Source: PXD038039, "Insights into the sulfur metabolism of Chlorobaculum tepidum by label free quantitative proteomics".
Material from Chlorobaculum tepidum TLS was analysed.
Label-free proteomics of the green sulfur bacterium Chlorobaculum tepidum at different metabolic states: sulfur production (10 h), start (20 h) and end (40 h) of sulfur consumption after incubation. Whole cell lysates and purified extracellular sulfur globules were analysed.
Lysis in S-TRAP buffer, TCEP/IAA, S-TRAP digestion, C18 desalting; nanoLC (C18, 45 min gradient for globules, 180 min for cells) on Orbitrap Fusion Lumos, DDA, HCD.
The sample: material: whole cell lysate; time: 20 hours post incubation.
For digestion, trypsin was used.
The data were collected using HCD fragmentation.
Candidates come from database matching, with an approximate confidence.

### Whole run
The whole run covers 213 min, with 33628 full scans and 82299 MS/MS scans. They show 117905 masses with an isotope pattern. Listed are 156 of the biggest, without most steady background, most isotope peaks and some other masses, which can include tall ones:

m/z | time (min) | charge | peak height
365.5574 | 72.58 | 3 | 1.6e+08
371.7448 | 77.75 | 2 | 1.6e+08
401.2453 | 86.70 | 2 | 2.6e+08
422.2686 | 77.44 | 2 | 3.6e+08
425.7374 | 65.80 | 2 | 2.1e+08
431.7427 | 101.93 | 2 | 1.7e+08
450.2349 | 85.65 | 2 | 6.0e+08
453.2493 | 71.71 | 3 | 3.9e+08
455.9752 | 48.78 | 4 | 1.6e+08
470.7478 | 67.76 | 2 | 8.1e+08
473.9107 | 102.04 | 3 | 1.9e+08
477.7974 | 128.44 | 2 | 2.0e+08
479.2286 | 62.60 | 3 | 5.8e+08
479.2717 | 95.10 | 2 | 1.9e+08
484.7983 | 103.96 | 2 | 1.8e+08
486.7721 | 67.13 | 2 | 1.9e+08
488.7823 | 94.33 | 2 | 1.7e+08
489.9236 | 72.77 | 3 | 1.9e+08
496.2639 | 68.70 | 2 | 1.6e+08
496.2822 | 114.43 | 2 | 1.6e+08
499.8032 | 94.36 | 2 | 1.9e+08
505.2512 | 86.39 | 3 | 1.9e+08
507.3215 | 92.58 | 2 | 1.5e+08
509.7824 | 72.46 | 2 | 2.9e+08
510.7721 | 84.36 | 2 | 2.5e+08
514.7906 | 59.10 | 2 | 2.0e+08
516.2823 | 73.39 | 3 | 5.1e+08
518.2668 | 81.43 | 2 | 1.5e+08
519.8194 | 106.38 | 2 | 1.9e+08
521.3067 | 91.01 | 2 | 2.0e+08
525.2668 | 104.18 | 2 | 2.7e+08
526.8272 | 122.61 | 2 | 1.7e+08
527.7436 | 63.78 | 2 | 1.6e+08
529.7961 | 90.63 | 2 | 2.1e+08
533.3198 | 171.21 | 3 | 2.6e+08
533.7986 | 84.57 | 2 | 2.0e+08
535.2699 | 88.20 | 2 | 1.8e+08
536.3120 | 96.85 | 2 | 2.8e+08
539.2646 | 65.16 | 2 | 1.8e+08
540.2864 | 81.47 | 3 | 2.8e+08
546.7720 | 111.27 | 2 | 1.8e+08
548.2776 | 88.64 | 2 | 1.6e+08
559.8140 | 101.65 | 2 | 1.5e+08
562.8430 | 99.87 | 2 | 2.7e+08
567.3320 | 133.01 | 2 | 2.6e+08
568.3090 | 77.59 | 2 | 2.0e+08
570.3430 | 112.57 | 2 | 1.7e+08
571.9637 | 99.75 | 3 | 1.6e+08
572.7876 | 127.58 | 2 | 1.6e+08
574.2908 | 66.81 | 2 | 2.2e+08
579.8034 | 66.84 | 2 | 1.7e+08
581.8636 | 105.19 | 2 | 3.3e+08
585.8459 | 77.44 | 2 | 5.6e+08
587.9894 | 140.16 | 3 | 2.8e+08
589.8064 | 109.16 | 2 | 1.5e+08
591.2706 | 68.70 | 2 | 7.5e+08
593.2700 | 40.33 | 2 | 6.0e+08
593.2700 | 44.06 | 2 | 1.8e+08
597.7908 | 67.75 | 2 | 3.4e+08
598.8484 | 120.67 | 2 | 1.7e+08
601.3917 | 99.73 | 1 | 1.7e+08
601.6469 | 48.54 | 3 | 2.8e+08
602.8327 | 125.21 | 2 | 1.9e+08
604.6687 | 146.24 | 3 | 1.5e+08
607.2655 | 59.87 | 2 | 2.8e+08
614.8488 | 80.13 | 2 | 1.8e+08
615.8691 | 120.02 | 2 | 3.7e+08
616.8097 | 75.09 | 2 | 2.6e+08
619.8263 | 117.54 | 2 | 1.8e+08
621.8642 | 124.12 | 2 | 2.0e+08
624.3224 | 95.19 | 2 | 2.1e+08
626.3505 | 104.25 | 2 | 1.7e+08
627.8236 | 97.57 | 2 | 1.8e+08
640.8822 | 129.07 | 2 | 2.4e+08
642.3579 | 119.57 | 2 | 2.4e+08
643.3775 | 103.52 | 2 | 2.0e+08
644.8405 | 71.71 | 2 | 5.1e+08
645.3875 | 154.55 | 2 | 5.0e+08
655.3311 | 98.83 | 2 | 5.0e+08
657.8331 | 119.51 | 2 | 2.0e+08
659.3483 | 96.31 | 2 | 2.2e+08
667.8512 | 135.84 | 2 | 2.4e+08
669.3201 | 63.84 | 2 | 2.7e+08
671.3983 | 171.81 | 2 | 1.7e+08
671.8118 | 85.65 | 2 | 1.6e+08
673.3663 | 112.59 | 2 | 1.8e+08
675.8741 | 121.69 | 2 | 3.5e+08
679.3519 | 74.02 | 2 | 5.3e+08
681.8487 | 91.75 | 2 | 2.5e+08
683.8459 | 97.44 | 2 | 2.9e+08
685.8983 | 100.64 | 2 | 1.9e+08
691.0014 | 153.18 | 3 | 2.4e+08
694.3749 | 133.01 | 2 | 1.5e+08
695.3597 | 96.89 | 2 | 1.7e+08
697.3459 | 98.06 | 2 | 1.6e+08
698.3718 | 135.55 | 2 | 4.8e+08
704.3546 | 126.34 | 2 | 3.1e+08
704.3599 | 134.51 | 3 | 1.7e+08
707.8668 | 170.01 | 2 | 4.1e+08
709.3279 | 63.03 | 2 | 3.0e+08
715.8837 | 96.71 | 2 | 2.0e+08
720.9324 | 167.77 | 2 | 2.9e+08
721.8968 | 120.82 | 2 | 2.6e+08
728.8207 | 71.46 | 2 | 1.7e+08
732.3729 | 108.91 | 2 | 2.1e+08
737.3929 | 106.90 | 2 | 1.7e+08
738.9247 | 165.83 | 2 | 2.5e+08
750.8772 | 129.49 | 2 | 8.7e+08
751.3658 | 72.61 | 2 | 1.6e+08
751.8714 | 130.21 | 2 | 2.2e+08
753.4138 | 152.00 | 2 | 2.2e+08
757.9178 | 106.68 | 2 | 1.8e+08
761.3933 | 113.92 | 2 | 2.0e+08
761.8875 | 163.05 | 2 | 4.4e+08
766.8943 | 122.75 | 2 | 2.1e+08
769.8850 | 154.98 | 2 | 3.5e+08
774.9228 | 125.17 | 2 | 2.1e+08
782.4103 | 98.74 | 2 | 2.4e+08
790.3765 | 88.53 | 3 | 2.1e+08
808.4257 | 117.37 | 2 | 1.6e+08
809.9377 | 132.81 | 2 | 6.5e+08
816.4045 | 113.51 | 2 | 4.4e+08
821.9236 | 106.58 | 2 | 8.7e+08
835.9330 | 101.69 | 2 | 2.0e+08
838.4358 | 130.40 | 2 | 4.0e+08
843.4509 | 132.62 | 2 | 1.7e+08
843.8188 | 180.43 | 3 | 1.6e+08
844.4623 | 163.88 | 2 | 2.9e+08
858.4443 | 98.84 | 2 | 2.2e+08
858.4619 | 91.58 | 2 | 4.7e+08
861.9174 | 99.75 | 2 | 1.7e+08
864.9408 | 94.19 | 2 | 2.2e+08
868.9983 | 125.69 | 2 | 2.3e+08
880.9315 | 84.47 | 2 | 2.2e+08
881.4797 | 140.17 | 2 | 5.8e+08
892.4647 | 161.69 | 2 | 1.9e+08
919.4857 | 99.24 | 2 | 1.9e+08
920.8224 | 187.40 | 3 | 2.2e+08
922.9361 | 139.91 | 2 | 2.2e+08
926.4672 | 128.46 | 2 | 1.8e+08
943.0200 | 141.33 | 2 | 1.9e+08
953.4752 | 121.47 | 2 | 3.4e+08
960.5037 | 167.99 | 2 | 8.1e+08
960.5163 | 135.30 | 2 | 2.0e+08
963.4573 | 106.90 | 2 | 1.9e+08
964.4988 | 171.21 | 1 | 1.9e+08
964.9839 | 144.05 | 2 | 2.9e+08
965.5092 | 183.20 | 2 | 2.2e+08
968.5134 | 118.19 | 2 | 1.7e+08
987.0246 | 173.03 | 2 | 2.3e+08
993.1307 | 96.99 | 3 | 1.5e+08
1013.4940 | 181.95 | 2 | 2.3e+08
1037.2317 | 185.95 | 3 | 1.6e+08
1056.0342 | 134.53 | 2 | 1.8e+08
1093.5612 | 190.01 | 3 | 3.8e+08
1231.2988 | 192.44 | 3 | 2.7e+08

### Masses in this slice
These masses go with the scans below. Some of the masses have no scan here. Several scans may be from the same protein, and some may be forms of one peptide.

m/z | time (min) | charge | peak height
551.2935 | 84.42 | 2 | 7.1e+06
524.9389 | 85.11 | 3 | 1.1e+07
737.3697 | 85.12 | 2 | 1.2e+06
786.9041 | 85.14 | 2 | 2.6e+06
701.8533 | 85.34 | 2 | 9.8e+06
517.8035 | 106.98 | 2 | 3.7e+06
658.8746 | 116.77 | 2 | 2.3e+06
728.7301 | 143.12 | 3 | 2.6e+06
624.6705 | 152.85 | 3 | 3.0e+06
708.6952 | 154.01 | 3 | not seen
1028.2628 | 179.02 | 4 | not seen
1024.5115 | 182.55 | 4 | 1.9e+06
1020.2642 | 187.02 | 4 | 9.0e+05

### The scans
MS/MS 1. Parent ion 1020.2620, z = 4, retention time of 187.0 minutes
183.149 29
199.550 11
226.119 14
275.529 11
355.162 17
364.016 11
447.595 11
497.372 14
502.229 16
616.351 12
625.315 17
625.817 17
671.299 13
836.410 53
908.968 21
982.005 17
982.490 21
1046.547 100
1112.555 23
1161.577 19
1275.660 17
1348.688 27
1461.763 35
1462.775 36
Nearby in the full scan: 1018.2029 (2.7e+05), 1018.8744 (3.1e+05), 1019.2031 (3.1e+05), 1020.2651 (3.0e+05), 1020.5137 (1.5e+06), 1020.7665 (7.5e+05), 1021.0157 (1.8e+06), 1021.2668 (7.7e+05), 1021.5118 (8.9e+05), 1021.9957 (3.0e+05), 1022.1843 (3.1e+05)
Leading candidate: YLDIDHEIIHVIPQEFIVDDQDGVLDPIGMAGTIMR (prob. 0.60)
Peak labels:
183.149 29 ?
199.550 11 ?
226.119 14 internal PQ
275.529 11 ?
355.162 17 internal PQE
364.016 11 ?
447.595 11 ?
497.372 14 ?
502.229 16 internal PQEF
616.351 12 ?
625.315 17 b10++
625.817 17 b10++ iso1
671.299 13 ?
836.410 53 y8
908.968 21 ?
982.005 17 b16++
982.490 21 ?
1046.547 100 y10
1112.555 23 b9
1161.577 19 y11
1275.660 17 ?
1348.688 27 b11
1461.763 35 b12
1462.775 36 b12 iso1

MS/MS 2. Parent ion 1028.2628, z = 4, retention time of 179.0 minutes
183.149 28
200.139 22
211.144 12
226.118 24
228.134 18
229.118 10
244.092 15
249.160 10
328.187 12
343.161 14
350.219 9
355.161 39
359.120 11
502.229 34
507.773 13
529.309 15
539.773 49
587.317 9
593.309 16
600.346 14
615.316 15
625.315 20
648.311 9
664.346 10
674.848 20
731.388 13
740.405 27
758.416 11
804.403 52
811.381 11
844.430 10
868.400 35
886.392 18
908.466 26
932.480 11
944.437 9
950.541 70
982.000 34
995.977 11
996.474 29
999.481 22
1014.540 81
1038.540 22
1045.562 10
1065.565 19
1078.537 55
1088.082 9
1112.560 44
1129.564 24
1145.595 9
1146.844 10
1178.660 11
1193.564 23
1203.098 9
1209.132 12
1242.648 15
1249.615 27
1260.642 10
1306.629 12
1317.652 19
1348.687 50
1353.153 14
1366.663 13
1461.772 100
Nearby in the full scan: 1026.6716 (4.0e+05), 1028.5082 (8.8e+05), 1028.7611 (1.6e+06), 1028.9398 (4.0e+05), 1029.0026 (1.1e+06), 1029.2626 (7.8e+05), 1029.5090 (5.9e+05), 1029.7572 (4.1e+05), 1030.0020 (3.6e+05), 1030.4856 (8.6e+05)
Leading candidate: YLDIDHEIIHVIPQEFIVDDQDGVLDPIGM[+15.9949]AGTIM[+15.9949]R (prob. 0.99)
Peak labels:
183.149 28 internal IP-CO
200.139 22 ?
211.144 12 internal IP
226.118 24 internal PQ
228.134 18 ?
229.118 10 internal LD
244.092 15 internal DQ
249.160 10 a2
328.187 12 internal IVD
343.161 14 ?
350.219 9 internal IHV
355.161 39 internal PQE
359.120 11 internal DDQ
502.229 34 internal PQEF
507.773 13 y10-CH4SO++
529.309 15 y5-CH4SO
539.773 49 y10++
587.317 9 ?
593.309 16 y5
600.346 14 y6-CH4SO
615.316 15 internal PQEFI
625.315 20 b10++
648.311 9 ?
664.346 10 y6
674.848 20 b11++
731.388 13 b12++
740.405 27 ?
758.416 11 ?
804.403 52 y8-CH4SO
811.381 11 y7
844.430 10 ?
868.400 35 y8
886.392 18 b7
908.466 26 b15++
932.480 11 ?
944.437 9 ?
950.541 70 ?
982.000 34 b16++
995.977 11 ?
996.474 29 ?
999.481 22 b8
1014.540 81 y10-CH4SO
1038.540 22 b17++
1045.562 10 ?
1065.565 19 ?
1078.537 55 y10
1088.082 9 b18++
1112.560 44 b9
1129.564 24 y11-CH4SO
1145.595 9 b19++
1146.844 10 ?
1178.660 11 ?
1193.564 23 y11
1203.098 9 b20++
1209.132 12 ?
1242.648 15 y12-CH4SO
1249.615 27 b10
1260.642 10 ?
1306.629 12 y12
1317.652 19 ?
1348.687 50 b11
1353.153 14 b23++
1366.663 13 ?
1461.772 100 b12

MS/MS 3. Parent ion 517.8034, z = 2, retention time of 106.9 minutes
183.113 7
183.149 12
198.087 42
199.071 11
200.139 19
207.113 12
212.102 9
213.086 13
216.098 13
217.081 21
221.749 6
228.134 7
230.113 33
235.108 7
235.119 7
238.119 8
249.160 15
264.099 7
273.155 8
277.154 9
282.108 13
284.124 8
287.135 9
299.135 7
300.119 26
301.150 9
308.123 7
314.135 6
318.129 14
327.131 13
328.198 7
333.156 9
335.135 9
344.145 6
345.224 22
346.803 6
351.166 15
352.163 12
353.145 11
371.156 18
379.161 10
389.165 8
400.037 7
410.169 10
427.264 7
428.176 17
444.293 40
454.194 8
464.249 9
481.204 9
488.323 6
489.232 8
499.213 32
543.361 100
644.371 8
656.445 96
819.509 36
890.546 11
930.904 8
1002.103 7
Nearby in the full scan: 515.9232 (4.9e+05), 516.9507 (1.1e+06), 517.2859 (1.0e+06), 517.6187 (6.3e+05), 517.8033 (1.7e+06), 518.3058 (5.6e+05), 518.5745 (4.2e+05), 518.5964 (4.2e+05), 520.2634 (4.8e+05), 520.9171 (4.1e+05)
Leading candidate: GSAYIVVGLR (prob. 0.99)
Peak labels:
183.113 7 ?
183.149 12 ?
198.087 42 b3-H2O
199.071 11 ?
200.139 19 ?
207.113 12 internal AY-CO
212.102 9 ?
213.086 13 ?
216.098 13 b3
217.081 21 ?
221.749 6 ?
228.134 7 ?
230.113 33 ?
235.108 7 internal AY
235.119 7 ?
238.119 8 ?
249.160 15 internal YI-CO
264.099 7 ?
273.155 8 ?
277.154 9 internal YI
282.108 13 ?
284.124 8 ?
287.135 9 ?
299.135 7 ?
300.119 26 ?
301.150 9 ?
308.123 7 ?
314.135 6 ?
318.129 14 ?
327.131 13 ?
328.198 7 y3-NH3
333.156 9 ?
335.135 9 ?
344.145 6 ?
345.224 22 y3
346.803 6 ?
351.166 15 a4
352.163 12 ?
353.145 11 ?
371.156 18 ?
379.161 10 b4
389.165 8 ?
400.037 7 ?
410.169 10 ?
427.264 7 y4-NH3
428.176 17 ?
444.293 40 y4
454.194 8 ?
464.249 9 ?
481.204 9 ?
488.323 6 ?
489.232 8 ?
499.213 32 ?
543.361 100 y5
644.371 8 ?
656.445 96 y6
819.509 36 y7
890.546 11 y8
930.904 8 ?
1002.103 7 ?

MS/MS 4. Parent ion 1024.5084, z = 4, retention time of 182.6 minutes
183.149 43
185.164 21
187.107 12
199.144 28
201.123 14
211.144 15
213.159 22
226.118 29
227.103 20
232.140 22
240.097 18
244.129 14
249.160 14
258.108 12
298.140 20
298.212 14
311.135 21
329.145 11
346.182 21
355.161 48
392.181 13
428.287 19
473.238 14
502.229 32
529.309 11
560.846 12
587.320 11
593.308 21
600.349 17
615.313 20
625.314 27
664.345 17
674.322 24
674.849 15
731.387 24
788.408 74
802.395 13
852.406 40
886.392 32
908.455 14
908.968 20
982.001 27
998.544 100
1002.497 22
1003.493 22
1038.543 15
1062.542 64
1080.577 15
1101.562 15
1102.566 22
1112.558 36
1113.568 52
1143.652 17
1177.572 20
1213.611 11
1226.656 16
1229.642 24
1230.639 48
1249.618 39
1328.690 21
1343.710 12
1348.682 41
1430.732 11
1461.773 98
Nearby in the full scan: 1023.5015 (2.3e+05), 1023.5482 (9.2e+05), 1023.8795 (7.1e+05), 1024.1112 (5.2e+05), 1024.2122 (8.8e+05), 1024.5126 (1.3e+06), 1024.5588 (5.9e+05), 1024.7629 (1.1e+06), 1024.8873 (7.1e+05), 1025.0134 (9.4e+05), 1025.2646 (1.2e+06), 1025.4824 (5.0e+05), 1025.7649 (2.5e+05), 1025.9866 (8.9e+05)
Leading candidate: YLDIDHEIIHVIPQEFIVDDQDGVLDPIGMAGTIM[+15.9949]R selected as M+1 (prob. 0.55); YLDIDHEIIHVIPQEFIVDDQ[+0.9840]DGVLDPIGMAGTIM[+15.9949]R (prob. 0.35)
Either deamidation, or the instrument picked a heavier isotope.
Peak labels, taking the likeliest candidate:
183.149 43 ?
185.164 21 ?
187.107 12 ?
199.144 28 ?
201.123 14 ?
211.144 15 ?
213.159 22 ?
226.118 29 ?
227.103 20 ?
232.140 22 ?
240.097 18 ?
244.129 14 ?
249.160 14 a2
258.108 12 ?
298.140 20 ?
298.212 14 ?
311.135 21 ?
329.145 11 ?
346.182 21 ?
355.161 48 internal PQE
392.181 13 b3
428.287 19 ?
473.238 14 ?
502.229 32 internal PQEF
529.309 11 y5-CH4SO
560.846 12 ?
587.320 11 ?
593.308 21 y5
600.349 17 y6-CH4SO
615.313 20 internal PQEFI
625.314 27 b10++
664.345 17 y6
674.322 24 ?
674.849 15 b11++
731.387 24 b12++
788.408 74 y8-CH4SO
802.395 13 ?
852.406 40 y8
886.392 32 b7
908.455 14 ?
908.968 20 ?
982.001 27 b16++
998.544 100 y10-CH4SO
1002.497 22 ?
1003.493 22 ?
1038.543 15 b17++
1062.542 64 y10
1080.577 15 ?
1101.562 15 ?
1102.566 22 ?
1112.558 36 b9
1113.568 52 y11-CH4SO
1143.652 17 ?
1177.572 20 y11
1213.611 11 ?
1226.656 16 y12-CH4SO
1229.642 24 ?
1230.639 48 ?
1249.618 39 b10
1328.690 21 ?
1343.710 12 ?
1348.682 41 b11
1430.732 11 ?
1461.773 98 b12

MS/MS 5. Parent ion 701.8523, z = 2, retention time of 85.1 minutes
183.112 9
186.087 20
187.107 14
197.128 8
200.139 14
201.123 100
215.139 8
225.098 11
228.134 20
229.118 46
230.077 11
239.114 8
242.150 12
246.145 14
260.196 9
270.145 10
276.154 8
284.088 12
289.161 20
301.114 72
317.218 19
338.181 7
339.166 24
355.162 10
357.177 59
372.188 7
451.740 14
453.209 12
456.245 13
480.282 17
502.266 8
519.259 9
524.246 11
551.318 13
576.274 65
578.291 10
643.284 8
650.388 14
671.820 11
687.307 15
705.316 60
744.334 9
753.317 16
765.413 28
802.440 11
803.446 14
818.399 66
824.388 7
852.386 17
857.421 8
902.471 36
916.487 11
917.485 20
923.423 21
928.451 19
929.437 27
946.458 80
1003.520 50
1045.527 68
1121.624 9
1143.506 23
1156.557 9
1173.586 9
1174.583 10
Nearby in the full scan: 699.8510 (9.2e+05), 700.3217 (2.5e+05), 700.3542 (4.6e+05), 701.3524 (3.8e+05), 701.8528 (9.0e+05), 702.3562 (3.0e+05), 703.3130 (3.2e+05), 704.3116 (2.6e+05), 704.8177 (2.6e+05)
Leading candidate: ANDVTHDVAYGIK (prob. 0.99)
Peak labels:
183.112 9 ?
186.087 20 b2
187.107 14 ?
197.128 8 ?
200.139 14 ?
201.123 100 ?
215.139 8 ?
225.098 11 ?
228.134 20 ?
229.118 46 ?
230.077 11 ?
239.114 8 ?
242.150 12 ?
246.145 14 ?
260.196 9 y2
270.145 10 ?
276.154 8 ?
284.088 12 b3-NH3
289.161 20 ?
301.114 72 b3
317.218 19 y3
338.181 7 internal VTH
339.166 24 ?
355.162 10 ?
357.177 59 ?
372.188 7 ?
451.740 14 y8++
453.209 12 b9-H2O++
456.245 13 ?
480.282 17 y4
502.266 8 y9++
519.259 9 ?
524.246 11 ?
551.318 13 y5
576.274 65 ?
578.291 10 ?
643.284 8 ?
650.388 14 y6
671.820 11 ?
687.307 15 ?
705.316 60 ?
744.334 9 ?
753.317 16 b7
765.413 28 y7
802.440 11 ?
803.446 14 ?
818.399 66 ?
824.388 7 a8
852.386 17 b8
857.421 8 ?
902.471 36 y8
916.487 11 ?
917.485 20 ?
923.423 21 b9
928.451 19 ?
929.437 27 ?
946.458 80 ?
1003.520 50 y9
1045.527 68 ?
1121.624 9 ?
1143.506 23 b11
1156.557 9 ?
1173.586 9 ?
1174.583 10 ?
Probable co-eluting peptide: DLQVQLEGTENR (2+), giving 229.12 b2, 289.16 y2, 357.18 b3, 456.25 b4, 576.27 y5, 705.32 y6, 818.40 y7, 946.46 y8, 1045.53 y9, 1173.59 y10

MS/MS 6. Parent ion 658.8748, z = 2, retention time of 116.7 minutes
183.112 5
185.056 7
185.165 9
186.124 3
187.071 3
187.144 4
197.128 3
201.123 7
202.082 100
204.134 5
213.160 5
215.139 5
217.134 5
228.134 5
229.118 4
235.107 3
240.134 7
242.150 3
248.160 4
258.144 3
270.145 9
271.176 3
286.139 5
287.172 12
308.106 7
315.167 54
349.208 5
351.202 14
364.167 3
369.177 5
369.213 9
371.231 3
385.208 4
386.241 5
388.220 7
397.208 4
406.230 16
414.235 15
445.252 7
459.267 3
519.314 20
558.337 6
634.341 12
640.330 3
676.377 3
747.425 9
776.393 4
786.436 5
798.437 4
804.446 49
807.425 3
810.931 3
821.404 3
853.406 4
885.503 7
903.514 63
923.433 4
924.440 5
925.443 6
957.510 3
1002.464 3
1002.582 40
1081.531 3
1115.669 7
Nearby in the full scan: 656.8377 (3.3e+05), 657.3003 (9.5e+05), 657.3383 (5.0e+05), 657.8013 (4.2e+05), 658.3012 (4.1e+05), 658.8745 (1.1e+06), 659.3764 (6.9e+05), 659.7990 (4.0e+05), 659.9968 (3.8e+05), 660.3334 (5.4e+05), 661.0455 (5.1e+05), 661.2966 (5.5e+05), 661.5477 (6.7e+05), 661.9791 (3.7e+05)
Leading candidate: SNIVVGLDIGTTK (prob. 0.99)
Peak labels:
183.112 5 ?
185.056 7 b2-NH3
185.165 9 internal IV-CO
186.124 3 ?
187.071 3 ?
187.144 4 ?
197.128 3 ?
201.123 7 internal LD-CO
202.082 100 b2
204.134 5 ?
213.160 5 internal IV
215.139 5 ?
217.134 5 ?
228.134 5 internal NI
229.118 4 internal LD
235.107 3 ?
240.134 7 ?
242.150 3 ?
248.160 4 y2
258.144 3 ?
270.145 9 ?
271.176 3 ?
286.139 5 internal GLD
287.172 12 a3
308.106 7 ?
315.167 54 b3
349.208 5 y3
351.202 14 ?
364.167 3 ?
369.177 5 ?
369.213 9 ?
371.231 3 ?
385.208 4 internal VGLD
386.241 5 a4
388.220 7 y4-H2O
397.208 4 b4-NH3
406.230 16 y4
414.235 15 b4
445.252 7 ?
459.267 3 ?
519.314 20 y5
558.337 6 y11++
634.341 12 y6
640.330 3 ?
676.377 3 ?
747.425 9 y7
776.393 4 ?
786.436 5 y8-H2O
798.437 4 b8
804.446 49 y8
807.425 3 ?
810.931 3 ?
821.404 3 ?
853.406 4 ?
885.503 7 y9-H2O
903.514 63 y9
923.433 4 ?
924.440 5 ?
925.443 6 ?
957.510 3 ?
1002.464 3 ?
1002.582 40 y10
1081.531 3 ?
1115.669 7 y11

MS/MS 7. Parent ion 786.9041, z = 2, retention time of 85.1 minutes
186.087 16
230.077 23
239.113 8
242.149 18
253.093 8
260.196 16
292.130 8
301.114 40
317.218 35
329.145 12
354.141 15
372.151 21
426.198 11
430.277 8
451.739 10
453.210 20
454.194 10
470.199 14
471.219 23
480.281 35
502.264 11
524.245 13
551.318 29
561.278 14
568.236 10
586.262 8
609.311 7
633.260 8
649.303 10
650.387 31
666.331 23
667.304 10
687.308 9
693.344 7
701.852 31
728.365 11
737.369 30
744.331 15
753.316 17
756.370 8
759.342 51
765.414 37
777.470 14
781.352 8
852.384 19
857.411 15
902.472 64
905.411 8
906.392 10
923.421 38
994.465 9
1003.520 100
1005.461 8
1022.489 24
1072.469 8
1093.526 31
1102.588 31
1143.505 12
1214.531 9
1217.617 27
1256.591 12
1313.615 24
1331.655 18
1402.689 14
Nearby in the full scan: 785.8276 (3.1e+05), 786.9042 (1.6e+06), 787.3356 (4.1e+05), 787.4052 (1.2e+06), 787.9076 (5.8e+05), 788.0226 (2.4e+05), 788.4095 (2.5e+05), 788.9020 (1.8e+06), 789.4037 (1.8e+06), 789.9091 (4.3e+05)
Compared with scan 5, the neutral mass is about 170.10 Da heavier. Recurring here: scan 5's y4, y5, y6, y7, y8, y8++, y9 and y9++. Shifted by that mass: scan 5's b3 to 471.22 (b5 here), b7 to 923.42 (b9 here), b8 to 1022.49 (b10 here), b9 to 1093.53 (b11 here), b11 to 1313.62 (b13 here).
Leading candidate: VAANDVTHDVAYGIK (prob. 0.99)
Peak labels:
186.087 16 internal AN
230.077 23 internal ND
239.113 8 internal TH
242.149 18 b3
253.093 8 internal HD
260.196 16 y2
292.130 8 internal AYG
301.114 40 internal AND
317.218 35 y3
329.145 12 internal NDV
354.141 15 internal THD
372.151 21 internal AAND
426.198 11 ?
430.277 8 ?
451.739 10 y8++
453.210 20 b5-H2O
454.194 10 b5-NH3
470.199 14 ?
471.219 23 b5
480.281 35 y4
502.264 11 y9++
524.245 13 ?
551.318 29 y5
561.278 14 ?
568.236 10 ?
586.262 8 ?
609.311 7 y11++
633.260 8 ?
649.303 10 ?
650.387 31 y6
666.331 23 y12++
667.304 10 ?
687.308 9 ?
693.344 7 y13-NH3++
701.852 31 y13++
728.365 11 y14-H2O++
737.369 30 y14++
744.331 15 ?
753.316 17 ?
756.370 8 ?
759.342 51 ?
765.414 37 y7
777.470 14 ?
781.352 8 ?
852.384 19 ?
857.411 15 ?
902.472 64 y8
905.411 8 b9-H2O
906.392 10 b9-NH3
923.421 38 b9
994.465 9 ?
1003.520 100 y9
1005.461 8 b10-NH3
1022.489 24 b10
1072.469 8 ?
1093.526 31 b11
1102.588 31 y10
1143.505 12 ?
1214.531 9 ?
1217.617 27 y11
1256.591 12 b12
1313.615 24 b13
1331.655 18 y12
1402.689 14 y13

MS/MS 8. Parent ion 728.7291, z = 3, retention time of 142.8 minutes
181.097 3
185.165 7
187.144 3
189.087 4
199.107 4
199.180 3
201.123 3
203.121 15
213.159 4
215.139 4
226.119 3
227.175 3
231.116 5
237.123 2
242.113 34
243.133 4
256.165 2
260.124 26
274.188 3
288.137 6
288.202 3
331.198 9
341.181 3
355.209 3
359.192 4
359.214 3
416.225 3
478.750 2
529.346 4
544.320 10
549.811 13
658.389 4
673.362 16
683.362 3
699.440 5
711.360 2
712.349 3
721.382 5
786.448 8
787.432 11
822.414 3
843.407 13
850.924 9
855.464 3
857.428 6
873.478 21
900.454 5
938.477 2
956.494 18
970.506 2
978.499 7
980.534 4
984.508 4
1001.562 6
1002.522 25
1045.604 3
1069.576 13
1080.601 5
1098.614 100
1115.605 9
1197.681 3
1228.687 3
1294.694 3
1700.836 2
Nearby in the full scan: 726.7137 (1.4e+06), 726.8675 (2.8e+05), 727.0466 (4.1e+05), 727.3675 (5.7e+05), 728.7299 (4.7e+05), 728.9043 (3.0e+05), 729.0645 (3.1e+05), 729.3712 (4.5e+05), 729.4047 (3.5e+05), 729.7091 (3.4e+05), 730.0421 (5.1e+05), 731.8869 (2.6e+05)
Leading candidate: VLDKEEEILIESIEGRPSK (prob. 0.99)
Peak labels:
181.097 3 ?
185.165 7 a2
187.144 3 ?
189.087 4 ?
199.107 4 ?
199.180 3 ?
201.123 3 ?
203.121 15 ?
213.159 4 b2
215.139 4 ?
226.119 3 ?
227.175 3 ?
231.116 5 ?
237.123 2 ?
242.113 34 ?
243.133 4 ?
256.165 2 ?
260.124 26 ?
274.188 3 ?
288.137 6 ?
288.202 3 ?
331.198 9 y3
341.181 3 ?
355.209 3 ?
359.192 4 ?
359.214 3 ?
416.225 3 ?
478.750 2 b8++
529.346 4 ?
544.320 10 y5
549.811 13 ?
658.389 4 ?
673.362 16 y6
683.362 3 ?
699.440 5 ?
711.360 2 ?
712.349 3 ?
721.382 5 ?
786.448 8 y7
787.432 11 ?
822.414 3 ?
843.407 13 b7
850.924 9 ?
855.464 3 y8-H2O
857.428 6 ?
873.478 21 y8
900.454 5 ?
938.477 2 b8-H2O
956.494 18 b8
970.506 2 ?
978.499 7 ?
980.534 4 ?
984.508 4 y9-H2O
1001.562 6 ?
1002.522 25 y9
1045.604 3 ?
1069.576 13 b9
1080.601 5 ?
1098.614 100 ?
1115.605 9 y10
1197.681 3 ?
1228.687 3 y11
1294.694 3 ?
1700.836 2 ?

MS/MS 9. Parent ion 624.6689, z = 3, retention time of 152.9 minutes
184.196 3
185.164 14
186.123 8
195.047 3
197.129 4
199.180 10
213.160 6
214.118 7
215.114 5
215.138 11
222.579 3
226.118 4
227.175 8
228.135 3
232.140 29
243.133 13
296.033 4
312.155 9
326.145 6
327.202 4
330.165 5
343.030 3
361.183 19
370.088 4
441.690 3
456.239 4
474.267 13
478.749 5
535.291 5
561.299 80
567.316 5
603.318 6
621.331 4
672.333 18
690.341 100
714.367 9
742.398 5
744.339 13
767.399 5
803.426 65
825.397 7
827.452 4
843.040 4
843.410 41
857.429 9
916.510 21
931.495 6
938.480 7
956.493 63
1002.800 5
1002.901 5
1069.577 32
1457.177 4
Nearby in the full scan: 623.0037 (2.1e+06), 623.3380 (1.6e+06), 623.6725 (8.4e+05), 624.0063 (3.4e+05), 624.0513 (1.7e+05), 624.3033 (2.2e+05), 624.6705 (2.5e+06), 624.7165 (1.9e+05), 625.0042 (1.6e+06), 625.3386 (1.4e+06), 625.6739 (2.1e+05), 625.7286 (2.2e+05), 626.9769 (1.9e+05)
Relative to scan 8, the neutral mass is about 312.18 Da lighter. Recurring here: that scan's b2, b7, b8, b8++ and b9. Shifted by that mass: that scan's y5 to 232.14 (y2 here), y6 to 361.18 (y3 here), y7 to 474.27 (y4 here), y8 to 561.30 (y5 here), y9 to 690.34 (y6 here).
Leading candidate: VLDKEEEILIESIEGR (prob. 0.99)
Peak labels:
184.196 3 ?
185.164 14 a2
186.123 8 ?
195.047 3 ?
197.129 4 ?
199.180 10 internal IL-CO
213.160 6 b2
214.118 7 ?
215.114 5 y2-NH3
215.138 11 internal EI-CO
222.579 3 ?
226.118 4 ?
227.175 8 internal IL
228.135 3 ?
232.140 29 y2
243.133 13 internal EI
296.033 4 ?
312.155 9 internal IES-H2O
326.145 6 ?
327.202 4 ?
330.165 5 internal IES
343.030 3 ?
361.183 19 y3
370.088 4 ?
441.690 3 ?
456.239 4 ?
474.267 13 y4
478.749 5 b8++
535.291 5 b9++
561.299 80 y5
567.316 5 b5-H2O
603.318 6 ?
621.331 4 ?
672.333 18 y6-H2O
690.341 100 y6
714.367 9 b6
742.398 5 ?
744.339 13 ?
767.399 5 ?
803.426 65 y7
825.397 7 b7-H2O
827.452 4 ?
843.040 4 ?
843.410 41 b7
857.429 9 ?
916.510 21 y8
931.495 6 ?
938.480 7 b8-H2O
956.493 63 b8
1002.800 5 ?
1002.901 5 ?
1069.577 32 b9
1457.177 4 ?

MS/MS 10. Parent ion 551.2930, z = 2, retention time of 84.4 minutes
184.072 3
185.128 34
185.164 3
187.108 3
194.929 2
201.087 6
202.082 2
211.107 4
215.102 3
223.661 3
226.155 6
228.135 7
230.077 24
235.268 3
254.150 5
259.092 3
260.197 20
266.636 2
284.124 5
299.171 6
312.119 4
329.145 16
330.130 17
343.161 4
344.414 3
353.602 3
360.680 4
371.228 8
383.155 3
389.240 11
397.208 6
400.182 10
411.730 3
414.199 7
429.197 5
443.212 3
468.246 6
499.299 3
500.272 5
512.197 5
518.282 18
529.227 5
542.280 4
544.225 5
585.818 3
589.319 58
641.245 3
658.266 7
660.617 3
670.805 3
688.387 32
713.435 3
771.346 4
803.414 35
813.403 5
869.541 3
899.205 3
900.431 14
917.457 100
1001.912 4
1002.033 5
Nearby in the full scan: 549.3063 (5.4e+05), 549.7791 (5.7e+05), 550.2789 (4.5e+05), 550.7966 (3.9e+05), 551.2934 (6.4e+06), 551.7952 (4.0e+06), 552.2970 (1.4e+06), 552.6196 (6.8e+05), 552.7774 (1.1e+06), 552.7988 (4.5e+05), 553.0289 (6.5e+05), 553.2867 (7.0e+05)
Leading candidate: ALNDVAEEIK (prob. 0.99)
Peak labels:
184.072 3 ?
185.128 34 b2
185.164 3 ?
187.108 3 internal DV-CO
194.929 2 ?
201.087 6 internal AE
202.082 2 internal ND-CO
211.107 4 ?
215.102 3 internal DV
223.661 3 ?
226.155 6 ?
228.135 7 internal LN
230.077 24 internal ND
235.268 3 ?
254.150 5 ?
259.092 3 internal EE
260.197 20 y2
266.636 2 ?
284.124 5 ?
299.171 6 b3
312.119 4 internal AEE-H2O
329.145 16 internal NDV
330.130 17 internal AEE
343.161 4 internal LND
344.414 3 ?
353.602 3 ?
360.680 4 ?
371.228 8 y3-H2O
383.155 3 ?
389.240 11 y3
397.208 6 ?
400.182 10 internal NDVA
411.730 3 ?
414.199 7 b4
429.197 5 internal VAEE
443.212 3 internal AEEI
468.246 6 ?
499.299 3 ?
500.272 5 y4-H2O
512.197 5 ?
518.282 18 y4
529.227 5 ?
542.280 4 ?
544.225 5 ?
585.818 3 ?
589.319 58 y5
641.245 3 ?
658.266 7 ?
660.617 3 ?
670.805 3 ?
688.387 32 y6
713.435 3 ?
771.346 4 ?
803.414 35 y7
813.403 5 ?
869.541 3 ?
899.205 3 ?
900.431 14 y8-NH3
917.457 100 y8
1001.912 4 ?
1002.033 5 ?

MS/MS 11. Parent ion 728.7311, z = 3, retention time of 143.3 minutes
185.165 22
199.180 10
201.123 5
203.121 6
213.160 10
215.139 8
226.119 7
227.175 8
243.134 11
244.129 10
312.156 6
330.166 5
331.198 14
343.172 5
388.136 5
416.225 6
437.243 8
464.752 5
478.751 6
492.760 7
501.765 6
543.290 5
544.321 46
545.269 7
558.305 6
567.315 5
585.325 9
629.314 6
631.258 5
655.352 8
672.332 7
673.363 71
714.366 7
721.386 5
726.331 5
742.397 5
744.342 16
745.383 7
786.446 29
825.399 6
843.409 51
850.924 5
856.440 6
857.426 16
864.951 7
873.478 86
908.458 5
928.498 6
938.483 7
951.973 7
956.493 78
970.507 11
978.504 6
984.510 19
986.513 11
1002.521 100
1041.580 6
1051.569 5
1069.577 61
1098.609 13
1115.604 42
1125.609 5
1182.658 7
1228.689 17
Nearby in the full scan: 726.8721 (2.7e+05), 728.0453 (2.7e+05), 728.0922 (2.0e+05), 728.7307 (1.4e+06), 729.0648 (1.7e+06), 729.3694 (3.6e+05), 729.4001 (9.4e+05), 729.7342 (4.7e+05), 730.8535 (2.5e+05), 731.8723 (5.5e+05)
Same precursor as scan 8. Recurring here: scan 8's y3, y5, y6, y7, y8, y9, y10 and y11.
Leading candidate: VLDKEEEILIESIEGRPSK (prob. 0.99)
Peak labels:
185.165 22 a2
199.180 10 internal IL-CO
201.123 5 internal SI
203.121 6 ?
213.160 10 b2
215.139 8 internal EI-CO
226.119 7 ?
227.175 8 internal IL
243.134 11 internal EI
244.129 10 internal DK
312.156 6 internal IES-H2O
330.166 5 internal IES
331.198 14 y3
343.172 5 internal EGR
388.136 5 internal EEE
416.225 6 ?
437.243 8 y8++
464.752 5 ?
478.751 6 b8++
492.760 7 y9-H2O++
501.765 6 y9++
543.290 5 ?
544.321 46 y5
545.269 7 ?
558.305 6 y10++
567.315 5 b5-H2O
585.325 9 b5
629.314 6 ?
631.258 5 ?
655.352 8 y6-H2O
672.332 7 ?
673.363 71 y6
714.366 7 b6
721.386 5 ?
726.331 5 ?
742.397 5 ?
744.342 16 ?
745.383 7 ?
786.446 29 y7
825.399 6 b7-H2O
843.409 51 b7
850.924 5 ?
856.440 6 ?
857.426 16 ?
864.951 7 y15++
873.478 86 y8
908.458 5 ?
928.498 6 a8
938.483 7 b8-H2O
951.973 7 ?
956.493 78 b8
970.507 11 ?
978.504 6 ?
984.510 19 y9-H2O
986.513 11 y17++
1002.521 100 y9
1041.580 6 a9
1051.569 5 b9-H2O
1069.577 61 b9
1098.609 13 ?
1115.604 42 y10
1125.609 5 ?
1182.658 7 b10
1228.689 17 y11

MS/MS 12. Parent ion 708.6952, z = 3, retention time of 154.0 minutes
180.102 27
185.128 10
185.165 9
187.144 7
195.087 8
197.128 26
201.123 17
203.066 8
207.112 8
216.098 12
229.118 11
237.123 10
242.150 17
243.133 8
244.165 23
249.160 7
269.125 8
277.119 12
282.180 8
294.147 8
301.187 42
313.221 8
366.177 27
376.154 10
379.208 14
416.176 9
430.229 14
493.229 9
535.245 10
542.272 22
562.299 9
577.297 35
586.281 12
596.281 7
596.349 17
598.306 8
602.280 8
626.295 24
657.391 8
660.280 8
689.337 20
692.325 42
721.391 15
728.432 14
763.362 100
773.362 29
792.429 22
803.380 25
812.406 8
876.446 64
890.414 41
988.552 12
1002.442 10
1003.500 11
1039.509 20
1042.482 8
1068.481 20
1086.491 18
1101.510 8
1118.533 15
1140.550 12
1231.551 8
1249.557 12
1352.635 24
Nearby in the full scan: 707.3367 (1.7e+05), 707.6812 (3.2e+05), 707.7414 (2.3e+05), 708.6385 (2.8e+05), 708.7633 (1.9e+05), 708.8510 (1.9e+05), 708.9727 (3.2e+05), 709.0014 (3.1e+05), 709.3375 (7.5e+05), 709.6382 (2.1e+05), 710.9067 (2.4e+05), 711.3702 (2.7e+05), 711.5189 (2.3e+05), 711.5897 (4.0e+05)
Leading candidate: AGLEVSAMTFEPVASGLAVM[+15.9949]K (prob. 0.75)
Peak labels:
180.102 27 ?
185.128 10 ?
185.165 9 ?
187.144 7 ?
195.087 8 ?
197.128 26 ?
201.123 17 ?
203.066 8 ?
207.112 8 ?
216.098 12 ?
229.118 11 ?
237.123 10 ?
242.150 17 b3
243.133 8 ?
244.165 23 ?
249.160 7 ?
269.125 8 ?
277.119 12 y2-NH3
282.180 8 ?
294.147 8 y2
301.187 42 ?
313.221 8 ?
366.177 27 ?
376.154 10 ?
379.208 14 ?
416.176 9 ?
430.229 14 ?
493.229 9 ?
535.245 10 ?
542.272 22 ?
562.299 9 ?
577.297 35 ?
586.281 12 ?
596.281 7 ?
596.349 17 ?
598.306 8 ?
602.280 8 ?
626.295 24 ?
657.391 8 y7-CH4SO
660.280 8 ?
689.337 20 ?
692.325 42 ?
721.391 15 y7
728.432 14 y8-CH4SO
763.362 100 ?
773.362 29 ?
792.429 22 y8
803.380 25 ?
812.406 8 ?
876.446 64 ?
890.414 41 ?
988.552 12 y10
1002.442 10 ?
1003.500 11 ?
1039.509 20 ?
1042.482 8 ?
1068.481 20 ?
1086.491 18 ?
1101.510 8 ?
1118.533 15 ?
1140.550 12 ?
1231.551 8 ?
1249.557 12 ?
1352.635 24 ?
Probable co-eluting peptide: LM[+15.9949]DIHFPDTYLADFEGPK (3+), giving 244.17 y2, 301.19 y3, 376.15 b3, 430.23 y4, 577.30 y5, 626.30 b5, 692.33 y6, 763.36 y7, 773.36 b6, 876.45 y8, 1039.51 y9, 1086.49 b9, 1140.55 y10, 1249.56 b10, 1352.64 y12

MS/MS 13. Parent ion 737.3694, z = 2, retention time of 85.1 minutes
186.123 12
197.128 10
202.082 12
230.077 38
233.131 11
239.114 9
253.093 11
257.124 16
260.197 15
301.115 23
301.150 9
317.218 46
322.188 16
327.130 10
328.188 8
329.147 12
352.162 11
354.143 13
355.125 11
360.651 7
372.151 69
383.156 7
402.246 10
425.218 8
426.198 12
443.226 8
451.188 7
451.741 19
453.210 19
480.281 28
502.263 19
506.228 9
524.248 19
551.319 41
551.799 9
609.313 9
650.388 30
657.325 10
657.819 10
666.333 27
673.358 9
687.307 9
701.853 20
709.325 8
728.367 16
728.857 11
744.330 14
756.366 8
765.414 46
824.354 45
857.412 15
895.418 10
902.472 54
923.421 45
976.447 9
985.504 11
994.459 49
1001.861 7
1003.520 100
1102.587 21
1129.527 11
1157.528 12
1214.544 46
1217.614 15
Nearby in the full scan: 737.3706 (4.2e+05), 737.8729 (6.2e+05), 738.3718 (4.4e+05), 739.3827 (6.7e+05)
Compared with scan 5, this peptide measures about 71.03 Da heavier. Recurring here: scan 5's y4, y5, y6, y7, y8, y8++, y9 and y9++. Shifted by that mass: scan 5's b2 to 257.12 (b3 here), b3 to 372.15 (b4 here), b7 to 824.35 (b8 here), b8 to 923.42 (b9 here), b9 to 994.46 (b10 here).
Leading candidate: AANDVTHDVAYGIK (prob. 0.99)
Peak labels:
186.123 12 ?
197.128 10 ?
202.082 12 internal ND-CO
230.077 38 internal ND
233.131 11 ?
239.114 9 b3-H2O
253.093 11 internal HD
257.124 16 b3
260.197 15 y2
301.115 23 internal AND
301.150 9 ?
317.218 46 y3
322.188 16 ?
327.130 10 ?
328.188 8 ?
329.147 12 internal NDV
352.162 11 internal HDV
354.143 13 b4-H2O
355.125 11 b4-NH3
360.651 7 ?
372.151 69 b4
383.156 7 ?
402.246 10 ?
425.218 8 ?
426.198 12 ?
443.226 8 y8-NH3++
451.188 7 ?
451.741 19 y8++
453.210 19 b5-H2O
480.281 28 y4
502.263 19 y9++
506.228 9 ?
524.248 19 ?
551.319 41 y5
551.799 9 y10++
609.313 9 y11++
650.388 30 y6
657.325 10 y12-H2O++
657.819 10 y12-NH3++
666.333 27 y12++
673.358 9 ?
687.307 9 ?
701.853 20 y13++
709.325 8 b7
728.367 16 prec-H2O++
728.857 11 prec-NH3++
744.330 14 ?
756.366 8 ?
765.414 46 y7
824.354 45 b8
857.412 15 ?
895.418 10 ?
902.472 54 y8
923.421 45 b9
976.447 9 b10-H2O
985.504 11 y9-H2O
994.459 49 b10
1001.861 7 ?
1003.520 100 y9
1102.587 21 y10
1129.527 11 a11
1157.528 12 b11
1214.544 46 b12
1217.614 15 y11

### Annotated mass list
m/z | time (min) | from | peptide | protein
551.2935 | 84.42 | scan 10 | ALNDVAEEIK | ftsA
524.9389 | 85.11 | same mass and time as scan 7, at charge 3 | VAANDVTHDVAYGIK | ftsA
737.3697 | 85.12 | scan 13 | AANDVTHDVAYGIK | ftsA
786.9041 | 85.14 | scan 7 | VAANDVTHDVAYGIK | ftsA
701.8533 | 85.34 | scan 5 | ANDVTHDVAYGIK | ftsA
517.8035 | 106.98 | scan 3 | GSAYIVVGLR | ftsA
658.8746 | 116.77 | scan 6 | SNIVVGLDIGTTK | ftsA
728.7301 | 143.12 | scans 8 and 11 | VLDKEEEILIESIEGRPSK | ftsA
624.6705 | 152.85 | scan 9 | VLDKEEEILIESIEGR | ftsA
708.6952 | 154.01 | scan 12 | AGLEVSAMTFEPVASGLAVM[+15.9949]K (uncertain) | ftsA, if the peptide is right
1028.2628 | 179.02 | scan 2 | YLDIDHEIIHVIPQEFIVDDQDGVLDPIGM[+15.9949]AGTIM[+15.9949]R | ftsA
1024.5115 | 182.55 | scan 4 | YLDIDHEIIHVIPQEFIVDDQDGVLDPIGMAGTIM[+15.9949]R selected as M+1 (uncertain) | ftsA
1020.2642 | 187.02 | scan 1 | YLDIDHEIIHVIPQEFIVDDQDGVLDPIGMAGTIMR (uncertain) | ftsA, if the peptide is right

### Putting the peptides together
- Scans 2, 3, 4, 5, 6, 7, 8, 9, 10, 11 and 13: 9 peptides of Cell division protein FtsA (ftsA, Q8KGD7). These scans cover residues 10-22, 126-171, 240-264 and 274-292 of its 447 residues. Scans 1 and 12 may belong here too.